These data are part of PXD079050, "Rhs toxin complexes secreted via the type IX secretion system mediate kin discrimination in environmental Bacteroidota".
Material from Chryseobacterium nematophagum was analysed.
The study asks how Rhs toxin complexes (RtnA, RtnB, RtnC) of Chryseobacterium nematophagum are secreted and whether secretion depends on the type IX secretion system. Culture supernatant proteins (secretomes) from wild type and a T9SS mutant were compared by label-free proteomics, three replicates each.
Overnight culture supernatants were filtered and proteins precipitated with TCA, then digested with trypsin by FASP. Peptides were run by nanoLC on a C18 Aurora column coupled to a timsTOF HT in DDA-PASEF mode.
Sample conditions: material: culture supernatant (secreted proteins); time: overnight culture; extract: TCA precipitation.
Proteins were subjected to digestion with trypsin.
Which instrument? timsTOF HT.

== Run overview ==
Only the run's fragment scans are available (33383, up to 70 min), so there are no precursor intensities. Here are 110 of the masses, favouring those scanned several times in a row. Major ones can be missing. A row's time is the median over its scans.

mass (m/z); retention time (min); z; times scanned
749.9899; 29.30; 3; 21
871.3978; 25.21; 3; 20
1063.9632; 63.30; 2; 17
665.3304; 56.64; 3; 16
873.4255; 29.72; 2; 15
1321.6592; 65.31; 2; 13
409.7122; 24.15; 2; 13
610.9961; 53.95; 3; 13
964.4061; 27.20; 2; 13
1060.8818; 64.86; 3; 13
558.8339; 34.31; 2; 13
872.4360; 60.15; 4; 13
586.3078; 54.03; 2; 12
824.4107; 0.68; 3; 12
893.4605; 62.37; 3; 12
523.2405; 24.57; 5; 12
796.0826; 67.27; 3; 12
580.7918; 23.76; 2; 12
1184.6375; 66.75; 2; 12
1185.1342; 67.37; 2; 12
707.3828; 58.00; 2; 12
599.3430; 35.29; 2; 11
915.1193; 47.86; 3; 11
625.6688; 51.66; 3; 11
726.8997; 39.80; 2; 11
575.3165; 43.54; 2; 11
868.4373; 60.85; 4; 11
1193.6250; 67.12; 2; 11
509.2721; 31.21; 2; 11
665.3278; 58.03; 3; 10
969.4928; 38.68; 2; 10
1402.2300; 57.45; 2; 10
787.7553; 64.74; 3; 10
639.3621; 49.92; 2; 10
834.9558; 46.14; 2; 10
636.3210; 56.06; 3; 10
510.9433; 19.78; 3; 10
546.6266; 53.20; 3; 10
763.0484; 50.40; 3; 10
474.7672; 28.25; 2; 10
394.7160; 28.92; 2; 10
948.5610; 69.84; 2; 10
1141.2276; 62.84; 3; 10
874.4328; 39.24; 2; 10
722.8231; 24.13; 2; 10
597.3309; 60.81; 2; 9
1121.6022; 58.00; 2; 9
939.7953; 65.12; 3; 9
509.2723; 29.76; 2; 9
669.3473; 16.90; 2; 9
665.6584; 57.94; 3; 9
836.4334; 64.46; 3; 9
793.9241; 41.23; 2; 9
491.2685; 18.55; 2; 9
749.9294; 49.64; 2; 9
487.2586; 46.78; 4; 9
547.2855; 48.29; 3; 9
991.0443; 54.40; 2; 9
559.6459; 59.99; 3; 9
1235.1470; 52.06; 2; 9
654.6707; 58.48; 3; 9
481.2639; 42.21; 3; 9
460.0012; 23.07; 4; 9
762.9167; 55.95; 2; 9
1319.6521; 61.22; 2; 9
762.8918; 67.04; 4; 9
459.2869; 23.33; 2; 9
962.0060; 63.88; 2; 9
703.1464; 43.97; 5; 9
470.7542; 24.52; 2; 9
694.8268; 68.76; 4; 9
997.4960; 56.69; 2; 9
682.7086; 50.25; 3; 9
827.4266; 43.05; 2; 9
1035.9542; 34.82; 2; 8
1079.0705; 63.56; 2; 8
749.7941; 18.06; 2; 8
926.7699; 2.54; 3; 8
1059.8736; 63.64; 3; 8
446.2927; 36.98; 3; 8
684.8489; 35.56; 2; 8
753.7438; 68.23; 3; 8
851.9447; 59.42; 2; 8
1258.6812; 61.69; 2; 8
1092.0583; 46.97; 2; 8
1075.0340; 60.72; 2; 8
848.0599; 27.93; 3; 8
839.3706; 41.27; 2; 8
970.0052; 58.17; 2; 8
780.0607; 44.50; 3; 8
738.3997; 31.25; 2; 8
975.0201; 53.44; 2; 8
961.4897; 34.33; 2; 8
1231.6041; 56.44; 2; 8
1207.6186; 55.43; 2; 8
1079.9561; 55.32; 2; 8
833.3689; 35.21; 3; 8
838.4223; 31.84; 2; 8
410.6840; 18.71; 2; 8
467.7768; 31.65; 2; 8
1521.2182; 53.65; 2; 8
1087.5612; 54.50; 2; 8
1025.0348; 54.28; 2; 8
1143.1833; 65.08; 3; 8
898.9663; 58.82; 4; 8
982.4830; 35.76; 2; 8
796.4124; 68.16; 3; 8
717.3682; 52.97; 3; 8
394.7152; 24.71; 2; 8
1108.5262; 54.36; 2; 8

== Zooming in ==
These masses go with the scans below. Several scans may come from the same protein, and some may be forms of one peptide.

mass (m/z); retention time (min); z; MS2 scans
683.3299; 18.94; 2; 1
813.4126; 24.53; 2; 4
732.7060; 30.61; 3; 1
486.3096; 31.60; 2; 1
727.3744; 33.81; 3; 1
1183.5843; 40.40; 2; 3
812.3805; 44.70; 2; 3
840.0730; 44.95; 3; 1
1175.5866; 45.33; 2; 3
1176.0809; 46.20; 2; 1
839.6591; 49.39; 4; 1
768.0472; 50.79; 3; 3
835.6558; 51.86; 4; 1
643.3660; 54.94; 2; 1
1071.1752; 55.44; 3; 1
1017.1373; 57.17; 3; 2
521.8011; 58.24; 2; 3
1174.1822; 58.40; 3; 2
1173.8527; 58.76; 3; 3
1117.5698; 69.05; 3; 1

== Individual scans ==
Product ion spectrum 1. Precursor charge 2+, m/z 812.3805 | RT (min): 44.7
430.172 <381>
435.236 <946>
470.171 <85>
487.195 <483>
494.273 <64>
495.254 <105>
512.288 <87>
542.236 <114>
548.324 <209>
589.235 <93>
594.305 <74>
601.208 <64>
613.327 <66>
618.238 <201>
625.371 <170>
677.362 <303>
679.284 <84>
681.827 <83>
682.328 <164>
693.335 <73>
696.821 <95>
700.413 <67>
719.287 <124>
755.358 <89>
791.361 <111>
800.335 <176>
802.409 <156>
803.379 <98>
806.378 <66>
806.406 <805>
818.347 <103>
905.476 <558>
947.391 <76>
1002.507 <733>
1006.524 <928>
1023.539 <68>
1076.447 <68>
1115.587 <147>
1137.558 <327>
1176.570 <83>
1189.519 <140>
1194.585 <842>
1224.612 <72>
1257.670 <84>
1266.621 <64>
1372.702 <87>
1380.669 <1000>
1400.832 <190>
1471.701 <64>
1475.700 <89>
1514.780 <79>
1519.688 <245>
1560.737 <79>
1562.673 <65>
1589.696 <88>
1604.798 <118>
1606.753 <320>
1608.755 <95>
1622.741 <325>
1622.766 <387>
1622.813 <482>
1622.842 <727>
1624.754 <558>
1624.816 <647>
Sequences that fit:
1. NEWGMTVEEIPYR [confident]
Ion assignments: 1380.669 -> y11, 435.236 -> y3, 1006.524 -> y8, 1194.585 -> y10, 806.406 -> y6, 905.476 -> y7, 487.195 -> b4, 430.172 -> b3, 1137.558 -> y9, 677.362 -> y5, 548.324 -> y4, 618.238 -> b5, 800.335 -> b7-H2O, 682.328 -> y11-NH3++, 1189.519 -> b10, 719.287 -> b6, 495.254 -> y8-NH3++, 818.347 -> b7, 803.379 -> p-H2O++, 755.358 -> y12++, 470.171 -> b4-NH3, 1176.570 -> y10-H2O, 681.827 -> y11-H2O++, 947.391 -> b8, 1076.447 -> b9, 601.208 -> b5-NH3

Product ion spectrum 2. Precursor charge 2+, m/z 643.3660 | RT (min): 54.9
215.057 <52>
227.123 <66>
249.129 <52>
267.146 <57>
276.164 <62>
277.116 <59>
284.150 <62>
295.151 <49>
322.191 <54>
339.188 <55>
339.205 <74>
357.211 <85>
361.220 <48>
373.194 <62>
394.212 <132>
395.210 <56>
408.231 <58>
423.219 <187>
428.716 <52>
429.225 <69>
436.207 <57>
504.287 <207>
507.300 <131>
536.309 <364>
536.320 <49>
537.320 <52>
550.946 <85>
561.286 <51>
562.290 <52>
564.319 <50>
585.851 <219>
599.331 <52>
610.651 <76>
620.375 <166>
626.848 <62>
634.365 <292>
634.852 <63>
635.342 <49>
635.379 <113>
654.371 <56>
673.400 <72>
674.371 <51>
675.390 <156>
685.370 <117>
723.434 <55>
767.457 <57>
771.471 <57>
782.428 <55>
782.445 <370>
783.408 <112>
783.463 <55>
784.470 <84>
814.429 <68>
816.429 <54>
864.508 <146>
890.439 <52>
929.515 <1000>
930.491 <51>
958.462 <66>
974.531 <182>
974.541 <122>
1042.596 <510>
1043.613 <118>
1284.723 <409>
Sequences that fit:
1. DKIFFVLFEK [confident]
Ion assignments: 929.515 -> y7, 1042.596 -> y8, 782.445 -> y6, 536.309 -> y4, 634.365 -> p-H2O++, 585.851 -> y9++, 504.287 -> b4, 423.219 -> y3, 394.212 -> internal FFV, 507.300 -> internal IFFV, 635.379 -> y5, 357.211 -> b3, 339.205 -> b3-H2O, 634.852 -> p-NH3++, 277.116 -> internal FE, 408.231 -> internal IFF, 536.320 -> internal KIFF

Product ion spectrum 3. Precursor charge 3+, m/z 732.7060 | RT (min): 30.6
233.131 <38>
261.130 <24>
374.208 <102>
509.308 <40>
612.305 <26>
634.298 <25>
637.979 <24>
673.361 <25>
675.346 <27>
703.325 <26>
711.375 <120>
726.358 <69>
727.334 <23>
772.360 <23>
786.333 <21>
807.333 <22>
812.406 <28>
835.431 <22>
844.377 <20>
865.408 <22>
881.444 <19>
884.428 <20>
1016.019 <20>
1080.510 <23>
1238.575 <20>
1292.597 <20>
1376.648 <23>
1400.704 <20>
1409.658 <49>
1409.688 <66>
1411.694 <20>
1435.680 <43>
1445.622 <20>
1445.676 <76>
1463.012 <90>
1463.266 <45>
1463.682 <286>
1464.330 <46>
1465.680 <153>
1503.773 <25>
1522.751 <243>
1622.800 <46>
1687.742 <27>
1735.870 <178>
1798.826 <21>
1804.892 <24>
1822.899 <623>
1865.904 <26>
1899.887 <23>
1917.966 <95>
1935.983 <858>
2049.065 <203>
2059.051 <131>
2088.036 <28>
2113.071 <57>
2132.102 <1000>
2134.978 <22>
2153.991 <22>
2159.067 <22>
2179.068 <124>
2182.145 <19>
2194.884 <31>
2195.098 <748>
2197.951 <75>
Sequences that fit:
1. M[+15.9949]IISNVIADRADEQDAYKK [confident]
Ion assignments: 1935.983 -> y17, 1822.899 -> y16, 1522.751 -> y13, 2049.065 -> y18, 1735.870 -> y15, 711.375 -> p-CH4SO+++, 374.208 -> b3, 1917.966 -> y17-H2O, 1409.658 -> y12, 509.308 -> y4, 233.131 -> a2, 612.305 -> y10++, 261.130 -> b2, 1804.892 -> y16-H2O, 1016.019 -> y18-H2O++, 881.444 -> y7

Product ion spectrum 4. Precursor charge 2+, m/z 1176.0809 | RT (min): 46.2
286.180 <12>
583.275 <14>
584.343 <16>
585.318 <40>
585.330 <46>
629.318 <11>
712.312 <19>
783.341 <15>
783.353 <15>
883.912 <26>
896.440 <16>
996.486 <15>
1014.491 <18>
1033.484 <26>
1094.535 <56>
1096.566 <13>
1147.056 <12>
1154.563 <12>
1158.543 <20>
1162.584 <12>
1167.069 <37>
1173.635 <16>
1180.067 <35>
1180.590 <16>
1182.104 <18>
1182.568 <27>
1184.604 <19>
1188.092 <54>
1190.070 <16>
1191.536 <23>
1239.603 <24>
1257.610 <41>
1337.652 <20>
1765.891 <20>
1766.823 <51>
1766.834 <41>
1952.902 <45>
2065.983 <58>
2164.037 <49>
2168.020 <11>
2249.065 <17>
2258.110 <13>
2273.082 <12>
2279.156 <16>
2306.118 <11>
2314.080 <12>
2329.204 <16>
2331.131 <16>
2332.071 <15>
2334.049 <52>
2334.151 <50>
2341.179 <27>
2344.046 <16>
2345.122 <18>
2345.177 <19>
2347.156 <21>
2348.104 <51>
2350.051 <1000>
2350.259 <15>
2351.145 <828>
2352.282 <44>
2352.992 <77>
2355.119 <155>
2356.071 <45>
Sequences that fit:
1. SVVLGQ[+0.9840]PNSMGSVPTLAESYDAK [fairly confident]
Ion assignments: 2351.145 -> p, 2065.983 -> y20, 1094.535 -> y10, 1766.823 -> y17, 585.330 -> b6, 1952.902 -> y19, 1257.610 -> b13, 1167.069 -> p-H2O++, 1033.484 -> y20++, 883.912 -> y17++, 1239.603 -> b13-H2O, 1337.652 -> y13, 1158.543 -> b12, 712.312 -> y6, 1014.491 -> b10, 896.440 -> y8, 783.353 -> y7, 996.486 -> b10-H2O, 583.275 -> y5, 286.180 -> b3

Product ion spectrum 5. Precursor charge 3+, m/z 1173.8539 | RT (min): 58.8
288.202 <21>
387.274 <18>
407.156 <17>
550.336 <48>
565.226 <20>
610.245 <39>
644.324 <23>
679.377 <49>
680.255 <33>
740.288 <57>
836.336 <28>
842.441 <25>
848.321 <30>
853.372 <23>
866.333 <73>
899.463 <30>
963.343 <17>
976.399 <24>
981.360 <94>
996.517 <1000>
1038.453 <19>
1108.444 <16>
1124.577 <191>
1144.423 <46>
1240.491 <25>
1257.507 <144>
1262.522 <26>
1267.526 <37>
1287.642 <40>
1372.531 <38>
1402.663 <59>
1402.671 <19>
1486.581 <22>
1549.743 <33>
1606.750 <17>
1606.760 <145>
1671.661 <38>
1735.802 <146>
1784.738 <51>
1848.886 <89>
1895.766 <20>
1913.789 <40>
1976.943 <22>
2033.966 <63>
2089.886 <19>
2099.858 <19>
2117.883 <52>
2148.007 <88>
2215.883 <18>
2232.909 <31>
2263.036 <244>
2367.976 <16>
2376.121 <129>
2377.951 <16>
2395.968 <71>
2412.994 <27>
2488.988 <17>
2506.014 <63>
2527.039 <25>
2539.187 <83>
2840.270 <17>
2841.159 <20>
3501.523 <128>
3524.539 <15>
Sequences that fit:
1. ESFSNDWDYIDNGQIEGFDYQPGYEYVLR [confident]
Ion assignments: 996.517 -> y8, 2263.036 -> y19, 1124.577 -> y9, 1735.802 -> y14, 1257.507 -> b10, 2376.121 -> y20, 981.360 -> b8, 1848.886 -> y15, 2148.007 -> y18, 2539.187 -> y21, 866.333 -> b7, 2395.968 -> b20, 2033.966 -> y17, 2506.014 -> b21-H2O, 1402.663 -> y11, 2117.883 -> b18, 1784.738 -> b15, 679.377 -> y5, 550.336 -> y4, 1144.423 -> b9, 1287.642 -> y10, 1913.789 -> b16, 1372.531 -> b11, 1671.661 -> b14, 680.255 -> b6, 1549.743 -> y12, 2232.909 -> b19, 848.321 -> b7-H2O, 899.463 -> y7, 842.441 -> y6, 1240.491 -> b10-NH3, 644.324 -> y10++, 1486.581 -> b12, 1976.943 -> y16, 288.202 -> y2, 565.226 -> b5, 2841.159 -> b24, 1895.766 -> b16-H2O, 2089.886 -> a18, 2099.858 -> b18-H2O, 387.274 -> y3, 2215.883 -> b19-NH3, 2840.270 -> y23, 963.343 -> b8-H2O, 407.156 -> internal DYQ, 1606.750 -> y13, 2377.951 -> b20-H2O, 2367.976 -> a20

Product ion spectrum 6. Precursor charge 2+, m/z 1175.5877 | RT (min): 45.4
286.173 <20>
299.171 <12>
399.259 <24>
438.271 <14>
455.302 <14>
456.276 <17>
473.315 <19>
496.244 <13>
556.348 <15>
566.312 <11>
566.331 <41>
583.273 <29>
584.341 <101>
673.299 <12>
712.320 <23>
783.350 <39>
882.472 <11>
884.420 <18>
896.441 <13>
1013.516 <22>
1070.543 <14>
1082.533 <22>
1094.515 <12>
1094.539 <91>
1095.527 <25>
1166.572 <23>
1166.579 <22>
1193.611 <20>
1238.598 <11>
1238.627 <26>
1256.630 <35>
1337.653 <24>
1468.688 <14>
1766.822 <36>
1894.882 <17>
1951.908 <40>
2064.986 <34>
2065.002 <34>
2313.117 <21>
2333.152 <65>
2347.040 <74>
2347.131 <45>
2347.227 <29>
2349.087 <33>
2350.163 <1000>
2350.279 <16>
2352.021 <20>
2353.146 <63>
Relative to scan 4, this peptide measures about 0.99 Da lighter. Recurring here: that scan's b3, y5, y6, y7, y8, y10, y13 and y17. Moved by the same mass: scan 4's b6 to 584.341, b10 to 1013.516, b13 to 1256.630, y19 to 1951.908, y20 to 2064.986.
Sequences that fit:
1. SVVLGQPNSMGSVPTLAESYDAK [confident]
Ion assignments: 2350.163 -> p, 584.341 -> b6, 1094.539 -> y10, 566.331 -> b6-H2O, 1951.908 -> y19, 783.350 -> y7, 1766.822 -> y17, 1256.630 -> b13, 2064.986 -> y20, 583.273 -> y5, 1238.627 -> b13-H2O, 399.259 -> b4, 1337.653 -> y13, 712.320 -> y6, 1013.516 -> b10, 1166.579 -> p-H2O++, 1082.533 -> y21++, 1193.611 -> y11, 286.173 -> b3, 1894.882 -> y18, 456.276 -> b5, 556.348 -> a6, 1468.688 -> y14, 1070.543 -> b11, 438.271 -> b5-H2O, 896.441 -> y8, 496.244 -> y4, 299.171 -> internal LGQ, 882.472 -> b9

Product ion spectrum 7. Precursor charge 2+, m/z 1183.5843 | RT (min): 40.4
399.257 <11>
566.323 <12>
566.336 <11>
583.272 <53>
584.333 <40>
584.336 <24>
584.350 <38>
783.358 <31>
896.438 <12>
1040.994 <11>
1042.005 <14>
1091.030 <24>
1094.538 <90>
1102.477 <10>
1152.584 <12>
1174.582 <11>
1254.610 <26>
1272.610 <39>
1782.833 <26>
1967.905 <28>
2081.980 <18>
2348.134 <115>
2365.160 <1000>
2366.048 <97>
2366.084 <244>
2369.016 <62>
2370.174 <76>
Compared with scan 6, the neutral mass is about 15.99 Da heavier. The peaks in common include that scan's b4, b6, y5, y7, y8 and y10. Moved by the same mass: that scan's b13 to 1272.610, y17 to 1782.833, y19 to 1967.905.
Sequences that fit:
1. SVVLGQPNSM[+15.9949]GSVPTLAESYDAK [fairly confident]
Ion assignments: 1094.538 -> y10, 583.272 -> y5, 1272.610 -> b13, 783.358 -> y7, 1967.905 -> y19, 1782.833 -> y17, 1254.610 -> b13-H2O, 584.336 -> b6, 896.438 -> y8, 1040.994 -> y20++, 1174.582 -> p-H2O++, 399.257 -> b4, 566.336 -> b6-H2O

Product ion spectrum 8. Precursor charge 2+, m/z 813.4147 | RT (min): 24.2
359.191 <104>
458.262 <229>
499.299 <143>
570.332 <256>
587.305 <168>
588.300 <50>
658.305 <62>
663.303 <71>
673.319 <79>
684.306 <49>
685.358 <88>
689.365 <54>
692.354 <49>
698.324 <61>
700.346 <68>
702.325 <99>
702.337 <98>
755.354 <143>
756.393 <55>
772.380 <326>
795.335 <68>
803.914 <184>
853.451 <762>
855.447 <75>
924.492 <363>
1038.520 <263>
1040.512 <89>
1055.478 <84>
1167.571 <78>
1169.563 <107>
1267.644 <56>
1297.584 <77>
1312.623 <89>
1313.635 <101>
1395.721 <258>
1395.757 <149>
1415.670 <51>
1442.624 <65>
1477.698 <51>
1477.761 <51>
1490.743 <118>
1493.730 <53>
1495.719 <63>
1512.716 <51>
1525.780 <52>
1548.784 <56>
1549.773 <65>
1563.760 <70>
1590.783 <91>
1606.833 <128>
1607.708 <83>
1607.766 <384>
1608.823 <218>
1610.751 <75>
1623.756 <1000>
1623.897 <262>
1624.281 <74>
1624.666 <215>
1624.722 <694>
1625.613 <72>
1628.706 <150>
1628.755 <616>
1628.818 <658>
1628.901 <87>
Sequences that fit:
1. TEKVENAPADAPNIR picked at isotope +1 [leaning]
2. TEKVEN[+0.9840]APADAPNIR [doubtful]
Either deamidation, or the instrument picked a heavier isotope.
Ion assignments, assuming the first: 853.451 -> y8, 924.492 -> y9, 772.380 -> b7, 1038.520 -> y10, 570.332 -> y5, 458.262 -> b4, 803.914 -> p-H2O++, 587.305 -> b5, 499.299 -> y4, 755.354 -> b7-NH3, 359.191 -> b3, 685.358 -> y6, 1167.571 -> y11, 756.393 -> y7, 689.365 -> y13-NH3++, 684.306 -> b6-NH3

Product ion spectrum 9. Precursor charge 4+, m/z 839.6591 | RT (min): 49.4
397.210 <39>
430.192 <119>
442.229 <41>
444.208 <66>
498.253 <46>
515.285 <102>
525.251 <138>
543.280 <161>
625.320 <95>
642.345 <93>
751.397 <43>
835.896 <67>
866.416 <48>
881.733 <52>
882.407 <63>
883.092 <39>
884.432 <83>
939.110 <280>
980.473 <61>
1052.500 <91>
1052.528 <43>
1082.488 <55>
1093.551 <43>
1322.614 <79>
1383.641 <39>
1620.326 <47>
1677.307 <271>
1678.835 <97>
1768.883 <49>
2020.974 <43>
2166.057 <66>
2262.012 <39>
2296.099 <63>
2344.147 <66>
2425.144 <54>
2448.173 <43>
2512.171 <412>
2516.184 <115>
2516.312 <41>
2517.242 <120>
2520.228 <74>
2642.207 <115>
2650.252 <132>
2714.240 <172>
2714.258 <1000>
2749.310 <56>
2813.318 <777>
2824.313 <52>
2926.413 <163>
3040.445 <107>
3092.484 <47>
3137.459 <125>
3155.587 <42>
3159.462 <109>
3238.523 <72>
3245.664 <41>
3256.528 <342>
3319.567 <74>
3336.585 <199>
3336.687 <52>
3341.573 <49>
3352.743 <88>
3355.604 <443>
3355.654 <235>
Sequences that fit:
1. VTDNLVAMSEEFNHGIKDFDLNDDTM[+15.9949]LKK [confident]
Ion assignments: 2813.318 -> y24, 3355.604 -> p, 2512.171 -> y21, 3256.528 -> y28, 2714.240 -> y23, 2926.413 -> y25, 543.280 -> b5, 2650.252 -> y23-CH4SO, 3137.459 -> y27-H2O, 430.192 -> b4, 3040.445 -> y26, 515.285 -> a5, 625.320 -> b6-NH3, 642.345 -> b6, 1052.500 -> y27+++, 3238.523 -> y28-H2O, 444.208 -> internal TDNL, 2296.099 -> y19, 980.473 -> y8, 2749.310 -> y24-CH4SO, 2425.144 -> y20, 881.733 -> y22+++, 1768.883 -> y15, 866.416 -> y7, 751.397 -> y6, 1093.551 -> y9, 2448.173 -> y21-CH4SO, 442.229 -> internal DNLV

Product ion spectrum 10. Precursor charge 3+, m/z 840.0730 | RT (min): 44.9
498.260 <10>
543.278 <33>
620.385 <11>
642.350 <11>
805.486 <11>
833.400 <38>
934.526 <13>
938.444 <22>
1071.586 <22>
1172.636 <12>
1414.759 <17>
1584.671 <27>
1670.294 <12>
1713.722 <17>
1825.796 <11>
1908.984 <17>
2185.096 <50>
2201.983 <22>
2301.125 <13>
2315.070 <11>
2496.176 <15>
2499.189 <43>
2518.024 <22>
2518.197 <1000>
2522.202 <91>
Sequences that fit:
1. MSDFEHKNDELTHEIFVELGK [fairly confident]
Ion assignments: 2518.197 -> p, 2185.096 -> y18, 1584.671 -> b13, 2201.983 -> b18, 1071.586 -> y9, 1713.722 -> b14, 1414.759 -> y12, 1908.984 -> y16, 934.526 -> y8, 1172.636 -> y10, 805.486 -> y7, 2315.070 -> b19
Probable second peptide in the scan: VTDNLVAM[+15.9949]SEEFNHGIKDFDLNDDTMLKK, charge 4, m/z 839.65; its peaks: 543.278 -> b5, 620.385 -> y5, 642.350 -> b6, 2496.176 -> y21

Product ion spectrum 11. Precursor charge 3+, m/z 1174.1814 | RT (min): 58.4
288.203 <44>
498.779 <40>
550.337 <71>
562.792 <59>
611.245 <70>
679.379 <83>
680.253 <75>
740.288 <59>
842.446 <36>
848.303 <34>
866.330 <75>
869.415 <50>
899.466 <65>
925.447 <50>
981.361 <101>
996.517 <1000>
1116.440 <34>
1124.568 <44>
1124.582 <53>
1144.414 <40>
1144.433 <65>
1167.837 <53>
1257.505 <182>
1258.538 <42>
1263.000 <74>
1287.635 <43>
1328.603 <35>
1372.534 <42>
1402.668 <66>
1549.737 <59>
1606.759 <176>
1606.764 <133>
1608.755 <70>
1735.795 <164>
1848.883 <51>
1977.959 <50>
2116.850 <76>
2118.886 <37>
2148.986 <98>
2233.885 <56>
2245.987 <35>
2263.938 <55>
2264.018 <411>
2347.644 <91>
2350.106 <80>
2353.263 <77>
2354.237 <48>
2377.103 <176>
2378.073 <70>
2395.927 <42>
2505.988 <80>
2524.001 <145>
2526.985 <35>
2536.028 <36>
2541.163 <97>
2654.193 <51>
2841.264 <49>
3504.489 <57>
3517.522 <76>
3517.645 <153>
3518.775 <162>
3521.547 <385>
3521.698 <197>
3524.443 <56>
Against scan 5, the neutral mass is about 0.98 Da heavier. Recurring here: that scan's y8, y9, y10, y11, y12, y13, y14 and y15. Moved by the same mass: that scan's b19 to 2233.885, y18 to 2148.986, y19 to 2264.018, y20 to 2377.103, y23 to 2841.264.
Sequences that fit:
1. ESFSNDWDYIDN[+0.9840]GQIEGFDYQPGYEYVLR [fairly confident]
2. ESFSNDWDYIDNGQ[+0.9840]IEGFDYQPGYEYVLR [doubtful]
The peaks do not settle the modification site.
Ion assignments, assuming the first: 996.517 -> y8, 2264.018 -> y19, 1257.505 -> b10, 2377.103 -> y20, 1606.759 -> y13, 1735.795 -> y14, 981.361 -> b8, 2148.986 -> y18, 679.379 -> y5, 680.253 -> b6, 866.330 -> b7, 550.337 -> y4, 1402.668 -> y11, 899.466 -> y7, 1549.737 -> y12, 562.792 -> y9++, 2233.885 -> b19, 1848.883 -> y15, 2841.264 -> y23, 288.203 -> y2, 1124.568 -> y9, 1287.635 -> y10, 1372.534 -> b11, 1144.414 -> b9, 842.446 -> y6, 2245.987 -> y19-H2O

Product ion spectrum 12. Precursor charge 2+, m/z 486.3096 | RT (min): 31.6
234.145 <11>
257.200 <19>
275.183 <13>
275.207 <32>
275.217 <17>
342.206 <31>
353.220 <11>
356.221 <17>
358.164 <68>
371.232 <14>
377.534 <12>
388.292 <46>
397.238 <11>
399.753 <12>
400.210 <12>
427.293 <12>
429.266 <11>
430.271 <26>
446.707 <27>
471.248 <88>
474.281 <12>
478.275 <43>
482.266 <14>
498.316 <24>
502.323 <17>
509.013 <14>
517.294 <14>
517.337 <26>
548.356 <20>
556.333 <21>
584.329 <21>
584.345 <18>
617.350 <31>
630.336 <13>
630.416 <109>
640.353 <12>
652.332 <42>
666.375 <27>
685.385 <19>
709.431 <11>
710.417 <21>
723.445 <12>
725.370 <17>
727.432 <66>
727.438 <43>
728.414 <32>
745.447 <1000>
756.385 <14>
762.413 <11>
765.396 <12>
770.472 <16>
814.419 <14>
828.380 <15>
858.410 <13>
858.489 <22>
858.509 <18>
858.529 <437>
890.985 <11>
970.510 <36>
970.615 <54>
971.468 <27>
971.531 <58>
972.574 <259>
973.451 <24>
Sequences that fit:
1. IIDLELKK [confident]
Ion assignments: 745.447 -> y6, 858.529 -> y7, 630.416 -> y5, 471.248 -> internal IDLE, 358.164 -> internal DLE, 388.292 -> y3, 727.438 -> y6-H2O, 275.207 -> y2, 728.414 -> y6-NH3, 342.206 -> b3, 517.337 -> y4, 556.333 -> a5, 584.329 -> b5, 257.200 -> y2-H2O

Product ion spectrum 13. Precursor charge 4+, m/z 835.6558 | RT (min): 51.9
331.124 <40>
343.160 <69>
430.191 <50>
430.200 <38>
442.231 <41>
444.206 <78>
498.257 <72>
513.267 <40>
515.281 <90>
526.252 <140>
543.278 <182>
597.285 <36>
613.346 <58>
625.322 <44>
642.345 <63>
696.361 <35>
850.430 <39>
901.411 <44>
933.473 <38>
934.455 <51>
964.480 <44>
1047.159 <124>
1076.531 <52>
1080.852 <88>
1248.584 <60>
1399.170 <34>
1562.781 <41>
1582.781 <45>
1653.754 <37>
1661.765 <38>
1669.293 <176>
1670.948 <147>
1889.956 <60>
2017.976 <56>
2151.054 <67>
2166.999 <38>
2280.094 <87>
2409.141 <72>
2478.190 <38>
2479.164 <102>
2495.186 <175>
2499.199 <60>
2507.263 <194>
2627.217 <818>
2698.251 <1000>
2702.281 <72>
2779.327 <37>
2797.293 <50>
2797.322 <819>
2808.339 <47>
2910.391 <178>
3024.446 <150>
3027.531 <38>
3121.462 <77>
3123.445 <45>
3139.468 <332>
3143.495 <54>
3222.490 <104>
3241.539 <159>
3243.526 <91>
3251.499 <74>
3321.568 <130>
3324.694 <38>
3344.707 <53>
Relative to scan 9, the neutral mass is about 16.01 Da lighter. The peaks in common include scan 9's b4, b5 and b6. Shifted by that mass: scan 9's y8 to 964.480, y19 to 2280.094, y20 to 2409.141, y23 to 2698.251, y24 to 2797.322.
Sequences that fit:
1. VTDNLVAMSEEFNHGIKDFDLNDDTMLKK [confident]
Ion assignments: 2698.251 -> y23, 2797.322 -> y24, 2627.217 -> y22, 3139.468 -> y27, 543.278 -> b5, 2910.391 -> y25, 3024.446 -> y26, 526.252 -> b5-NH3, 1047.159 -> y27+++, 3222.490 -> y28-H2O, 2479.164 -> y21-NH3, 515.281 -> a5, 1080.852 -> y28+++, 2280.094 -> y19, 444.206 -> internal TDNL, 3121.462 -> y27-H2O, 2409.141 -> y20, 343.160 -> internal DNL, 2151.054 -> y18, 642.345 -> b6, 1889.956 -> y16, 1248.584 -> y21++, 934.455 -> b17-H2O++, 430.191 -> b4, 1582.781 -> y13, 964.480 -> y8, 625.322 -> b6-NH3, 442.231 -> internal DNLV, 331.124 -> internal TDN, 850.430 -> y7, 2779.327 -> y24-H2O, 696.361 -> b7-NH3, 1399.170 -> y24++

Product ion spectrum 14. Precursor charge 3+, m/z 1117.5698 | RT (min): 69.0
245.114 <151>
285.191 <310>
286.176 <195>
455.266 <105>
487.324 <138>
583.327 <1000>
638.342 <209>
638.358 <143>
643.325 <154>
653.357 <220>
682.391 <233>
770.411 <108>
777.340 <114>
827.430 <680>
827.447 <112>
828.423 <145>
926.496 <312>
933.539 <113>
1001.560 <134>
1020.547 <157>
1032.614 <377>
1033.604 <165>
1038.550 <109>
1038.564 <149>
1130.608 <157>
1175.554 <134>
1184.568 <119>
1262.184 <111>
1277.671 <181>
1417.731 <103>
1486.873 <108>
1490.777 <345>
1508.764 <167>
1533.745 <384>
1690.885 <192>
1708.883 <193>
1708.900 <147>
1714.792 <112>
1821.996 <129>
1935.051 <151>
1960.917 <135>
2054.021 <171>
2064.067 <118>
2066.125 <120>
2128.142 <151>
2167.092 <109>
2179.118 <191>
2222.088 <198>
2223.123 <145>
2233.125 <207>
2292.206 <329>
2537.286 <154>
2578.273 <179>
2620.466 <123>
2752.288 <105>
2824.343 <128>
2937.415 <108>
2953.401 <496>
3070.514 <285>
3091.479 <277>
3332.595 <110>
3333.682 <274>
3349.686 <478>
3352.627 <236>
Sequences that fit:
1. VNSIENIADDLLSNSM[+15.9949]VELFESQDAINIIK [fairly confident]
Ion assignments: 3091.479 -> b28, 1277.671 -> y11, 2054.021 -> y18, 1130.608 -> y10, 487.324 -> y4, 1960.917 -> b18, 1001.560 -> y9, 1184.568 -> b11, 1714.792 -> b16-H2O, 2167.092 -> y19, 2937.415 -> y26, 770.411 -> b7

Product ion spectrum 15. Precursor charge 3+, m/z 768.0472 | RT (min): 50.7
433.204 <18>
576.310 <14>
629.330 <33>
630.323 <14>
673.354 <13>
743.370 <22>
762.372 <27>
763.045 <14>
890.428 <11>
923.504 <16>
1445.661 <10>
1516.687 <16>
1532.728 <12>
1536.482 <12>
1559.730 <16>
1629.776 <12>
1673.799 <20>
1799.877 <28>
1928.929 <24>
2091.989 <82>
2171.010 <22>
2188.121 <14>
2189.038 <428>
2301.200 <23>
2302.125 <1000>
Sequences that fit:
1. IPYEGILHLDC[+57.0215]TFNPVGNDK [confident]
Ion assignments: 2302.125 -> p, 2189.038 -> y19, 2091.989 -> y18, 629.330 -> y6, 1799.877 -> y16, 762.372 -> p-NH3+++, 1928.929 -> y17, 743.370 -> y7, 2171.010 -> y19-H2O, 1673.799 -> b14, 433.204 -> y4, 1516.687 -> y13, 923.504 -> b8, 576.310 -> b10++, 673.354 -> b6, 1629.776 -> y14, 890.428 -> y8

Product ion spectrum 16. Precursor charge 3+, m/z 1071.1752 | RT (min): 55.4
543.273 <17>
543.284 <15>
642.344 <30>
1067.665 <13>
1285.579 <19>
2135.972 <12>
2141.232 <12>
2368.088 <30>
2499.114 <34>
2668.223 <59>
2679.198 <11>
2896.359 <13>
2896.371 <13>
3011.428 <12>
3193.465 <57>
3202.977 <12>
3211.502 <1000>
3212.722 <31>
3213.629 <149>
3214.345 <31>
Relative to scan 13, this peptide measures about 128.09 Da lighter. The peaks in common include that scan's b5 and b6. Moved by the same mass: that scan's y22 to 2499.114 (y21 here), y26 to 2896.359 (y25 here), y27 to 3011.428 (y26 here).
Sequences that fit:
1. VTDNLVAMSEEFNHGIKDFDLNDDTMLK [tentative]
Ion assignments: 3211.502 -> p, 2499.114 -> y21, 642.344 -> b6, 2368.088 -> y20, 1285.579 -> y22++, 543.273 -> b5, 2896.359 -> y25, 3011.428 -> y26

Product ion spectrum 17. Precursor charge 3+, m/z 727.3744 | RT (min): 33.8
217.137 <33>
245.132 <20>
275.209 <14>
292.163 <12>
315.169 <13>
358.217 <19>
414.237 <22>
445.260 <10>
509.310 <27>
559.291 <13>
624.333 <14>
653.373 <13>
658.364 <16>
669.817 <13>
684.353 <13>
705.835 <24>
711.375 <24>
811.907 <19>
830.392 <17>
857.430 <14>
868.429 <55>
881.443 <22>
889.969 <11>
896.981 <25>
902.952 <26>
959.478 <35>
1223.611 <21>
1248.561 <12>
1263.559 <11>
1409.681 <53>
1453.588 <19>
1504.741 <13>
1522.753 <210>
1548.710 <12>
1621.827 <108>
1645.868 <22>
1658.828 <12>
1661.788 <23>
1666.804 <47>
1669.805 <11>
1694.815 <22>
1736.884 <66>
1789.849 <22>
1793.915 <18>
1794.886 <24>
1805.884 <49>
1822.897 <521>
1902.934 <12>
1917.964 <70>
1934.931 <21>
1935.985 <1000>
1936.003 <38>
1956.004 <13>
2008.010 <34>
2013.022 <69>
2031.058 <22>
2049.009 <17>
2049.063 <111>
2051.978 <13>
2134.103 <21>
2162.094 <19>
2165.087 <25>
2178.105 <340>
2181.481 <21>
Compared with scan 3, this peptide measures about 15.99 Da lighter. Recurring here: that scan's y4, y7, y12, y13, y16, y17 and y18. Shifted by that mass: scan 3's b2 to 245.132, b3 to 358.217.
Sequences that fit:
1. MIISNVIADRADEQDAYKK [confident]
Ion assignments: 1935.985 -> y17, 1822.897 -> y16, 1522.753 -> y13, 2049.063 -> y18, 1621.827 -> y14, 1917.964 -> y17-H2O, 868.429 -> y15++, 1409.681 -> y12, 1805.884 -> y16-NH3, 959.478 -> y17-H2O++, 217.137 -> a2, 509.310 -> y4, 902.952 -> y16-H2O++, 2031.058 -> y18-H2O, 414.237 -> internal ISNV, 881.443 -> y7, 1223.611 -> y10, 245.132 -> b2, 358.217 -> b3, 658.364 -> b6, 275.209 -> y2, 624.333 -> y5, 315.169 -> internal ISN, 559.291 -> b5, 1504.741 -> y13-H2O, 669.817 -> y11++

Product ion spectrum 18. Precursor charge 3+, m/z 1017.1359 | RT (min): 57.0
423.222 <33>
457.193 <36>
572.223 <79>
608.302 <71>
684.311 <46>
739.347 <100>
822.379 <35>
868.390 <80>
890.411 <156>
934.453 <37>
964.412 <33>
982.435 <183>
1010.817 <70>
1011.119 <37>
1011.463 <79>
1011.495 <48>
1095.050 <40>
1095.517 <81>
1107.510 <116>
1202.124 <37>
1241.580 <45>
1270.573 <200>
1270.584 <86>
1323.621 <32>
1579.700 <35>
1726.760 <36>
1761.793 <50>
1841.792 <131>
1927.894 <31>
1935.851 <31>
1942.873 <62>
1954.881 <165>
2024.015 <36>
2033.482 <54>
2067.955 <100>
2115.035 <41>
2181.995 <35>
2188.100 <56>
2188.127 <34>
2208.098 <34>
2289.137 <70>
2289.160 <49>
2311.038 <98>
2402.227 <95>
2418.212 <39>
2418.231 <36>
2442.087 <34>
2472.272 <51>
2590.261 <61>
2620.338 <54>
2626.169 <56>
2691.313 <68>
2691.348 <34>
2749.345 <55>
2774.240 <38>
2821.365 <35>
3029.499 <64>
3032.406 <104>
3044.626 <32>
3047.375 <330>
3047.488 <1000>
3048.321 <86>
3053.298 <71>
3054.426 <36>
Sequences that fit:
1. SYYSIEHNIYPTEEDIINEMNAFEK [confident]
Ion assignments: 1270.573 -> b10, 982.435 -> y8, 1954.881 -> b16, 890.411 -> y15++, 1841.792 -> b15, 1107.510 -> b9, 739.347 -> y6, 2067.955 -> b17, 2311.038 -> b19, 1095.517 -> y9, 868.390 -> y7, 572.223 -> internal PTEED, 1011.463 -> p-NH3+++, 608.302 -> y5, 1942.873 -> y16, 1761.793 -> y15-H2O, 684.311 -> b11++, 2774.240 -> b23, 1011.119 -> p-H2O+++, 1726.760 -> b14, 457.193 -> internal PTEE, 2181.995 -> b18, 1579.700 -> b13-H2O, 2442.087 -> b20, 423.222 -> y3, 964.412 -> y8-H2O, 1323.621 -> y11
Probable second peptide in the scan: NADEFALTYDTSGTVGPAIKDQAFNLYK, charge 3, m/z 1017.17; its peaks: 2188.100 -> y20, 2289.137 -> y21, 2402.227 -> y22, 2620.338 -> y24

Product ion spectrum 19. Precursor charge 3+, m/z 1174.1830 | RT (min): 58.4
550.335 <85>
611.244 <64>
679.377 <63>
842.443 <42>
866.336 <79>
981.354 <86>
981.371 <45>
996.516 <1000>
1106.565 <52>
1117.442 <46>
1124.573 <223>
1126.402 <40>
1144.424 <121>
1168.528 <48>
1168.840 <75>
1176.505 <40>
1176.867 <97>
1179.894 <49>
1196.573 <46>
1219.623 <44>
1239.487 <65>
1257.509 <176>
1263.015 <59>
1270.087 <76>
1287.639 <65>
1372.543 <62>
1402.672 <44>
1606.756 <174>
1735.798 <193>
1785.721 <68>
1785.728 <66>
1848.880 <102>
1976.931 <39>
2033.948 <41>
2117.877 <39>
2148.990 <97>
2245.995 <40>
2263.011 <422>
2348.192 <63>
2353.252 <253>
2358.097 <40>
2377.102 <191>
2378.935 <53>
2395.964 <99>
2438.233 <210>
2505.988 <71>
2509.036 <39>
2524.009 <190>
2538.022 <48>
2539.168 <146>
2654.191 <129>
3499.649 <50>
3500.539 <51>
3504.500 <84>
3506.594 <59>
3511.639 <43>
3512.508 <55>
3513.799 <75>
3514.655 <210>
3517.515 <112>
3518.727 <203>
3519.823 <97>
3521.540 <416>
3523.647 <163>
The same precursor as scan 11 and at about the same time. Shared peaks include that scan's y9, y10, y11, y13, y14, y15, y18 and y20.
Sequences that fit:
1. ESFSNDWDYIDN[+0.9840]GQIEGFDYQPGYEYVLR [leaning]
2. ESFSNDWDYIDNGQIEGFDYQPGYEYVLR picked at isotope +1 [doubtful]
3. ESFSNDWDYIDNGQ[+0.9840]IEGFDYQPGYEYVLR [doubtful]
Ion assignments, assuming the first: 996.516 -> y8, 1124.573 -> y9, 1735.798 -> y14, 2377.102 -> y20, 1257.509 -> b10, 1606.756 -> y13, 1144.424 -> b9, 1848.880 -> y15, 2148.990 -> y18, 981.354 -> b8, 550.335 -> y4, 866.336 -> b7, 1785.721 -> b15, 1239.487 -> b10-H2O, 1287.639 -> y10, 679.377 -> y5, 1372.543 -> b11, 2378.935 -> b20-H2O, 1106.565 -> y9-H2O, 1402.672 -> y11, 842.443 -> y6, 2033.948 -> y17, 2245.995 -> y19-H2O, 1976.931 -> y16

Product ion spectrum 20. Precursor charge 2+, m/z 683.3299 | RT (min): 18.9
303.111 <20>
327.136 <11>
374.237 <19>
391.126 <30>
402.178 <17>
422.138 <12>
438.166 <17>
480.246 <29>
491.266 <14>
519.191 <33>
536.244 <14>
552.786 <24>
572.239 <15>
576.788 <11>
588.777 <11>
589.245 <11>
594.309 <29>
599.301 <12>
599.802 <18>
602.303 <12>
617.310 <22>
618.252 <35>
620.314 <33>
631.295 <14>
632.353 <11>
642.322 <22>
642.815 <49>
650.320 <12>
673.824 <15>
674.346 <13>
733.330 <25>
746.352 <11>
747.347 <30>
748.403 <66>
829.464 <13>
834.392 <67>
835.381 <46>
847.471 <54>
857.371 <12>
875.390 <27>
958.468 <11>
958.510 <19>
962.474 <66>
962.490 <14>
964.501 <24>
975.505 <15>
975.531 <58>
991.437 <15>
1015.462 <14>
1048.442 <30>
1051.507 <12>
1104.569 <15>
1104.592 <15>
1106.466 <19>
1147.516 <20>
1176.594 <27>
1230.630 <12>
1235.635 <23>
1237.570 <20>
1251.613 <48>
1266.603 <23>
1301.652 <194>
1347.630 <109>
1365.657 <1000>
Sequences that fit:
1. NM[+15.9949]EQVKEAC[+57.0215]IK [confident]
Ion assignments: 1365.657 -> p, 748.403 -> y6, 975.531 -> y8, 847.471 -> y7, 1251.613 -> y10, 618.252 -> b5, 519.191 -> b4, 620.314 -> y5, 391.126 -> b3, 875.390 -> b7, 552.786 -> y9++, 617.310 -> y10-H2O++, 1106.466 -> b9, 958.510 -> y8-NH3, 1104.569 -> y9, 491.266 -> y4, 829.464 -> y7-H2O, 602.303 -> y5-H2O, 857.371 -> b7-H2O, 746.352 -> b6

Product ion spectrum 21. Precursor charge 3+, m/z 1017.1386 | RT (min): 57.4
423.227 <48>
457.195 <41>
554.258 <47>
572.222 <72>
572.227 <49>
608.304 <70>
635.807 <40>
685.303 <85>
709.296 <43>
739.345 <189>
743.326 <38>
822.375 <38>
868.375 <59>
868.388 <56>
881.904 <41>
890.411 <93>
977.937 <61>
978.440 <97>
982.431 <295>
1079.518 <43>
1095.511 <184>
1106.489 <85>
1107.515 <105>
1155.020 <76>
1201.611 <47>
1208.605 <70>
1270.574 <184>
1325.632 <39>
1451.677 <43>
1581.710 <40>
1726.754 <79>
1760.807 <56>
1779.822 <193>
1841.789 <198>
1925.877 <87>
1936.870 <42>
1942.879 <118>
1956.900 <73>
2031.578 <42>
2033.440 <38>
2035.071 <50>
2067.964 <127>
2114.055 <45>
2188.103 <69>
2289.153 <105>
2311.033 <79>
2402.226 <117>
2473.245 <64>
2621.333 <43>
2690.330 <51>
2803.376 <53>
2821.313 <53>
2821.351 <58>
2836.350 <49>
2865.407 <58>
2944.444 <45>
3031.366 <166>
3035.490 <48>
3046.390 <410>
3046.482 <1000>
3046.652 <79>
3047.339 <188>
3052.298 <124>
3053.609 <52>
The same precursor as scan 18 and at about the same time. Recurring here: that scan's y3, y5, y6, y7, y8, y9, y15++ and y16.
Sequences that fit:
1. SYYSIEHNIYPTEEDIINEMNAFEK [confident]
Ion assignments: 982.431 -> y8, 1841.789 -> b15, 1779.822 -> y15, 739.345 -> y6, 1270.574 -> b10, 1095.511 -> y9, 2067.964 -> b17, 1942.879 -> y16, 1107.515 -> b9, 978.440 -> b16++ 13C, 890.411 -> y15++, 685.303 -> internal PTEEDI, 1726.754 -> b14, 2311.033 -> b19, 572.222 -> internal PTEED, 1208.605 -> y10, 608.304 -> y5, 977.937 -> b16++, 868.388 -> y7, 423.227 -> y3, 554.258 -> b9++, 1079.518 -> a9, 1936.870 -> b16-H2O, 457.195 -> internal PTEE, 881.904 -> y15-NH3++, 1581.710 -> y13, 743.326 -> b6

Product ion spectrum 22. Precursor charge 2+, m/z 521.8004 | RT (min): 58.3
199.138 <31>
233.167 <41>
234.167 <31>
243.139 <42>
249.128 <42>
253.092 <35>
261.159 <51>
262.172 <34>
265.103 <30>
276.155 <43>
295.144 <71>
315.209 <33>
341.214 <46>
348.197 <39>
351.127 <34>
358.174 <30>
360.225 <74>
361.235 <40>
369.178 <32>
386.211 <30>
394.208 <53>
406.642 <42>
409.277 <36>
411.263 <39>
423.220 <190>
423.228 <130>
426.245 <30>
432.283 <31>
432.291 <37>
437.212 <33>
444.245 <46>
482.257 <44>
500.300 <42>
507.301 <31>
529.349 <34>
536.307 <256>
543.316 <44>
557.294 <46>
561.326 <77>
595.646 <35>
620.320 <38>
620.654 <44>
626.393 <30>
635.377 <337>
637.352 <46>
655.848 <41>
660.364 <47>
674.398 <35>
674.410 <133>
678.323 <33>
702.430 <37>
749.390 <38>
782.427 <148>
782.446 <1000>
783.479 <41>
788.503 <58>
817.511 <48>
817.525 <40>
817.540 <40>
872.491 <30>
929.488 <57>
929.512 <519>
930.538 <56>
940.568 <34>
Compared with scan 2, this peptide measures about 243.13 Da lighter. Recurring here: scan 2's y3, y4, y5, y6 and y7. Shifted by that mass: that scan's b4 to 261.159 (b2 here).
Sequences that fit:
1. IFFVLFEK [confident]
Ion assignments: 782.446 -> y6, 929.512 -> y7, 635.377 -> y5, 536.307 -> y4, 423.220 -> y3, 360.225 -> internal FVL, 295.144 -> internal FF, 261.159 -> b2, 276.155 -> y2, 233.167 -> a2, 507.301 -> b4

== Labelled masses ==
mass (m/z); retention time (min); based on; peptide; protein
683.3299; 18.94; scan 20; NM[+15.9949]EQVKEAC[+57.0215]IK; DUF47 domain-containing protein (A0A3M7LBC6)
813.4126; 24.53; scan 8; TEKVENAPADAPNIR picked at isotope +1 (uncertain); DUF4377 domain-containing protein (A0A3M7LC77)
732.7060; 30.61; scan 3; M[+15.9949]IISNVIADRADEQDAYKK; arginine deiminase (A0A3M7TCR7)
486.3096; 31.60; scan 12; IIDLELKK; arginine deiminase (A0A3M7TCR7)
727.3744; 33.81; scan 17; MIISNVIADRADEQDAYKK; arginine deiminase (A0A3M7TCR7)
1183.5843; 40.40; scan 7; SVVLGQPNSM[+15.9949]GSVPTLAESYDAK; arginine deiminase (A0A3M7TCR7)
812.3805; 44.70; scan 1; NEWGMTVEEIPYR; arginine deiminase (A0A3M7TCR7)
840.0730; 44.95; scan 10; MSDFEHKNDELTHEIFVELGK; DUF47 domain-containing protein (A0A3M7LBC6)
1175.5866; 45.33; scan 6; SVVLGQPNSMGSVPTLAESYDAK; arginine deiminase (A0A3M7TCR7)
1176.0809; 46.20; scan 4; SVVLGQ[+0.9840]PNSMGSVPTLAESYDAK; arginine deiminase (A0A3M7TCR7)
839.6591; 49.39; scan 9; VTDNLVAMSEEFNHGIKDFDLNDDTM[+15.9949]LKK; DUF47 domain-containing protein (A0A3M7LBC6)
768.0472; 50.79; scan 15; IPYEGILHLDC[+57.0215]TFNPVGNDK; arginine deiminase (A0A3M7TCR7)
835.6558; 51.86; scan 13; VTDNLVAMSEEFNHGIKDFDLNDDTMLKK; DUF47 domain-containing protein (A0A3M7LBC6)
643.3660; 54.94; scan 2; DKIFFVLFEK; DUF47 domain-containing protein (A0A3M7LBC6)
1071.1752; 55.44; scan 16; VTDNLVAMSEEFNHGIKDFDLNDDTMLK (uncertain); DUF47 domain-containing protein (A0A3M7LBC6), if the peptide is right
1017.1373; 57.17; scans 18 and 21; SYYSIEHNIYPTEEDIINEMNAFEK; arginine deiminase (A0A3M7TCR7)
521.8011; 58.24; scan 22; IFFVLFEK; DUF47 domain-containing protein (A0A3M7LBC6)
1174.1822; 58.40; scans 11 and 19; ESFSNDWDYIDN[+0.9840]GQIEGFDYQPGYEYVLR (site uncertain); DUF4377 domain-containing protein (A0A3M7LC77)
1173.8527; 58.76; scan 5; ESFSNDWDYIDNGQIEGFDYQPGYEYVLR; DUF4377 domain-containing protein (A0A3M7LC77)
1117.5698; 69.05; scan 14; VNSIENIADDLLSNSM[+15.9949]VELFESQDAINIIK; DUF47 domain-containing protein (A0A3M7LBC6)

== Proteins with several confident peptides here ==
- Scans 1, 3, 4, 6, 7, 12, 15, 17, 18 and 21: 6 peptides of arginine deiminase (D1631_01220, A0A3M7TCR7). These scans cover residues 14-61, 95-113, 179-186, 190-209 and 273-285 of its 304 residues.
- Scans 2, 9, 10, 13, 14, 20 and 22: 6 peptides of DUF47 domain-containing protein (D1631_14760, A0A3M7LBC6). These scans cover residues 14-73 and 142-182 of its 212 residues. Scan 16 may belong here too.
- Scans 5, 8, 11 and 19: 2 peptides of DUF4377 domain-containing protein (D1632_13640, A0A3M7LC77). These scans cover residues 14-42 and 45-59 of its 71 residues.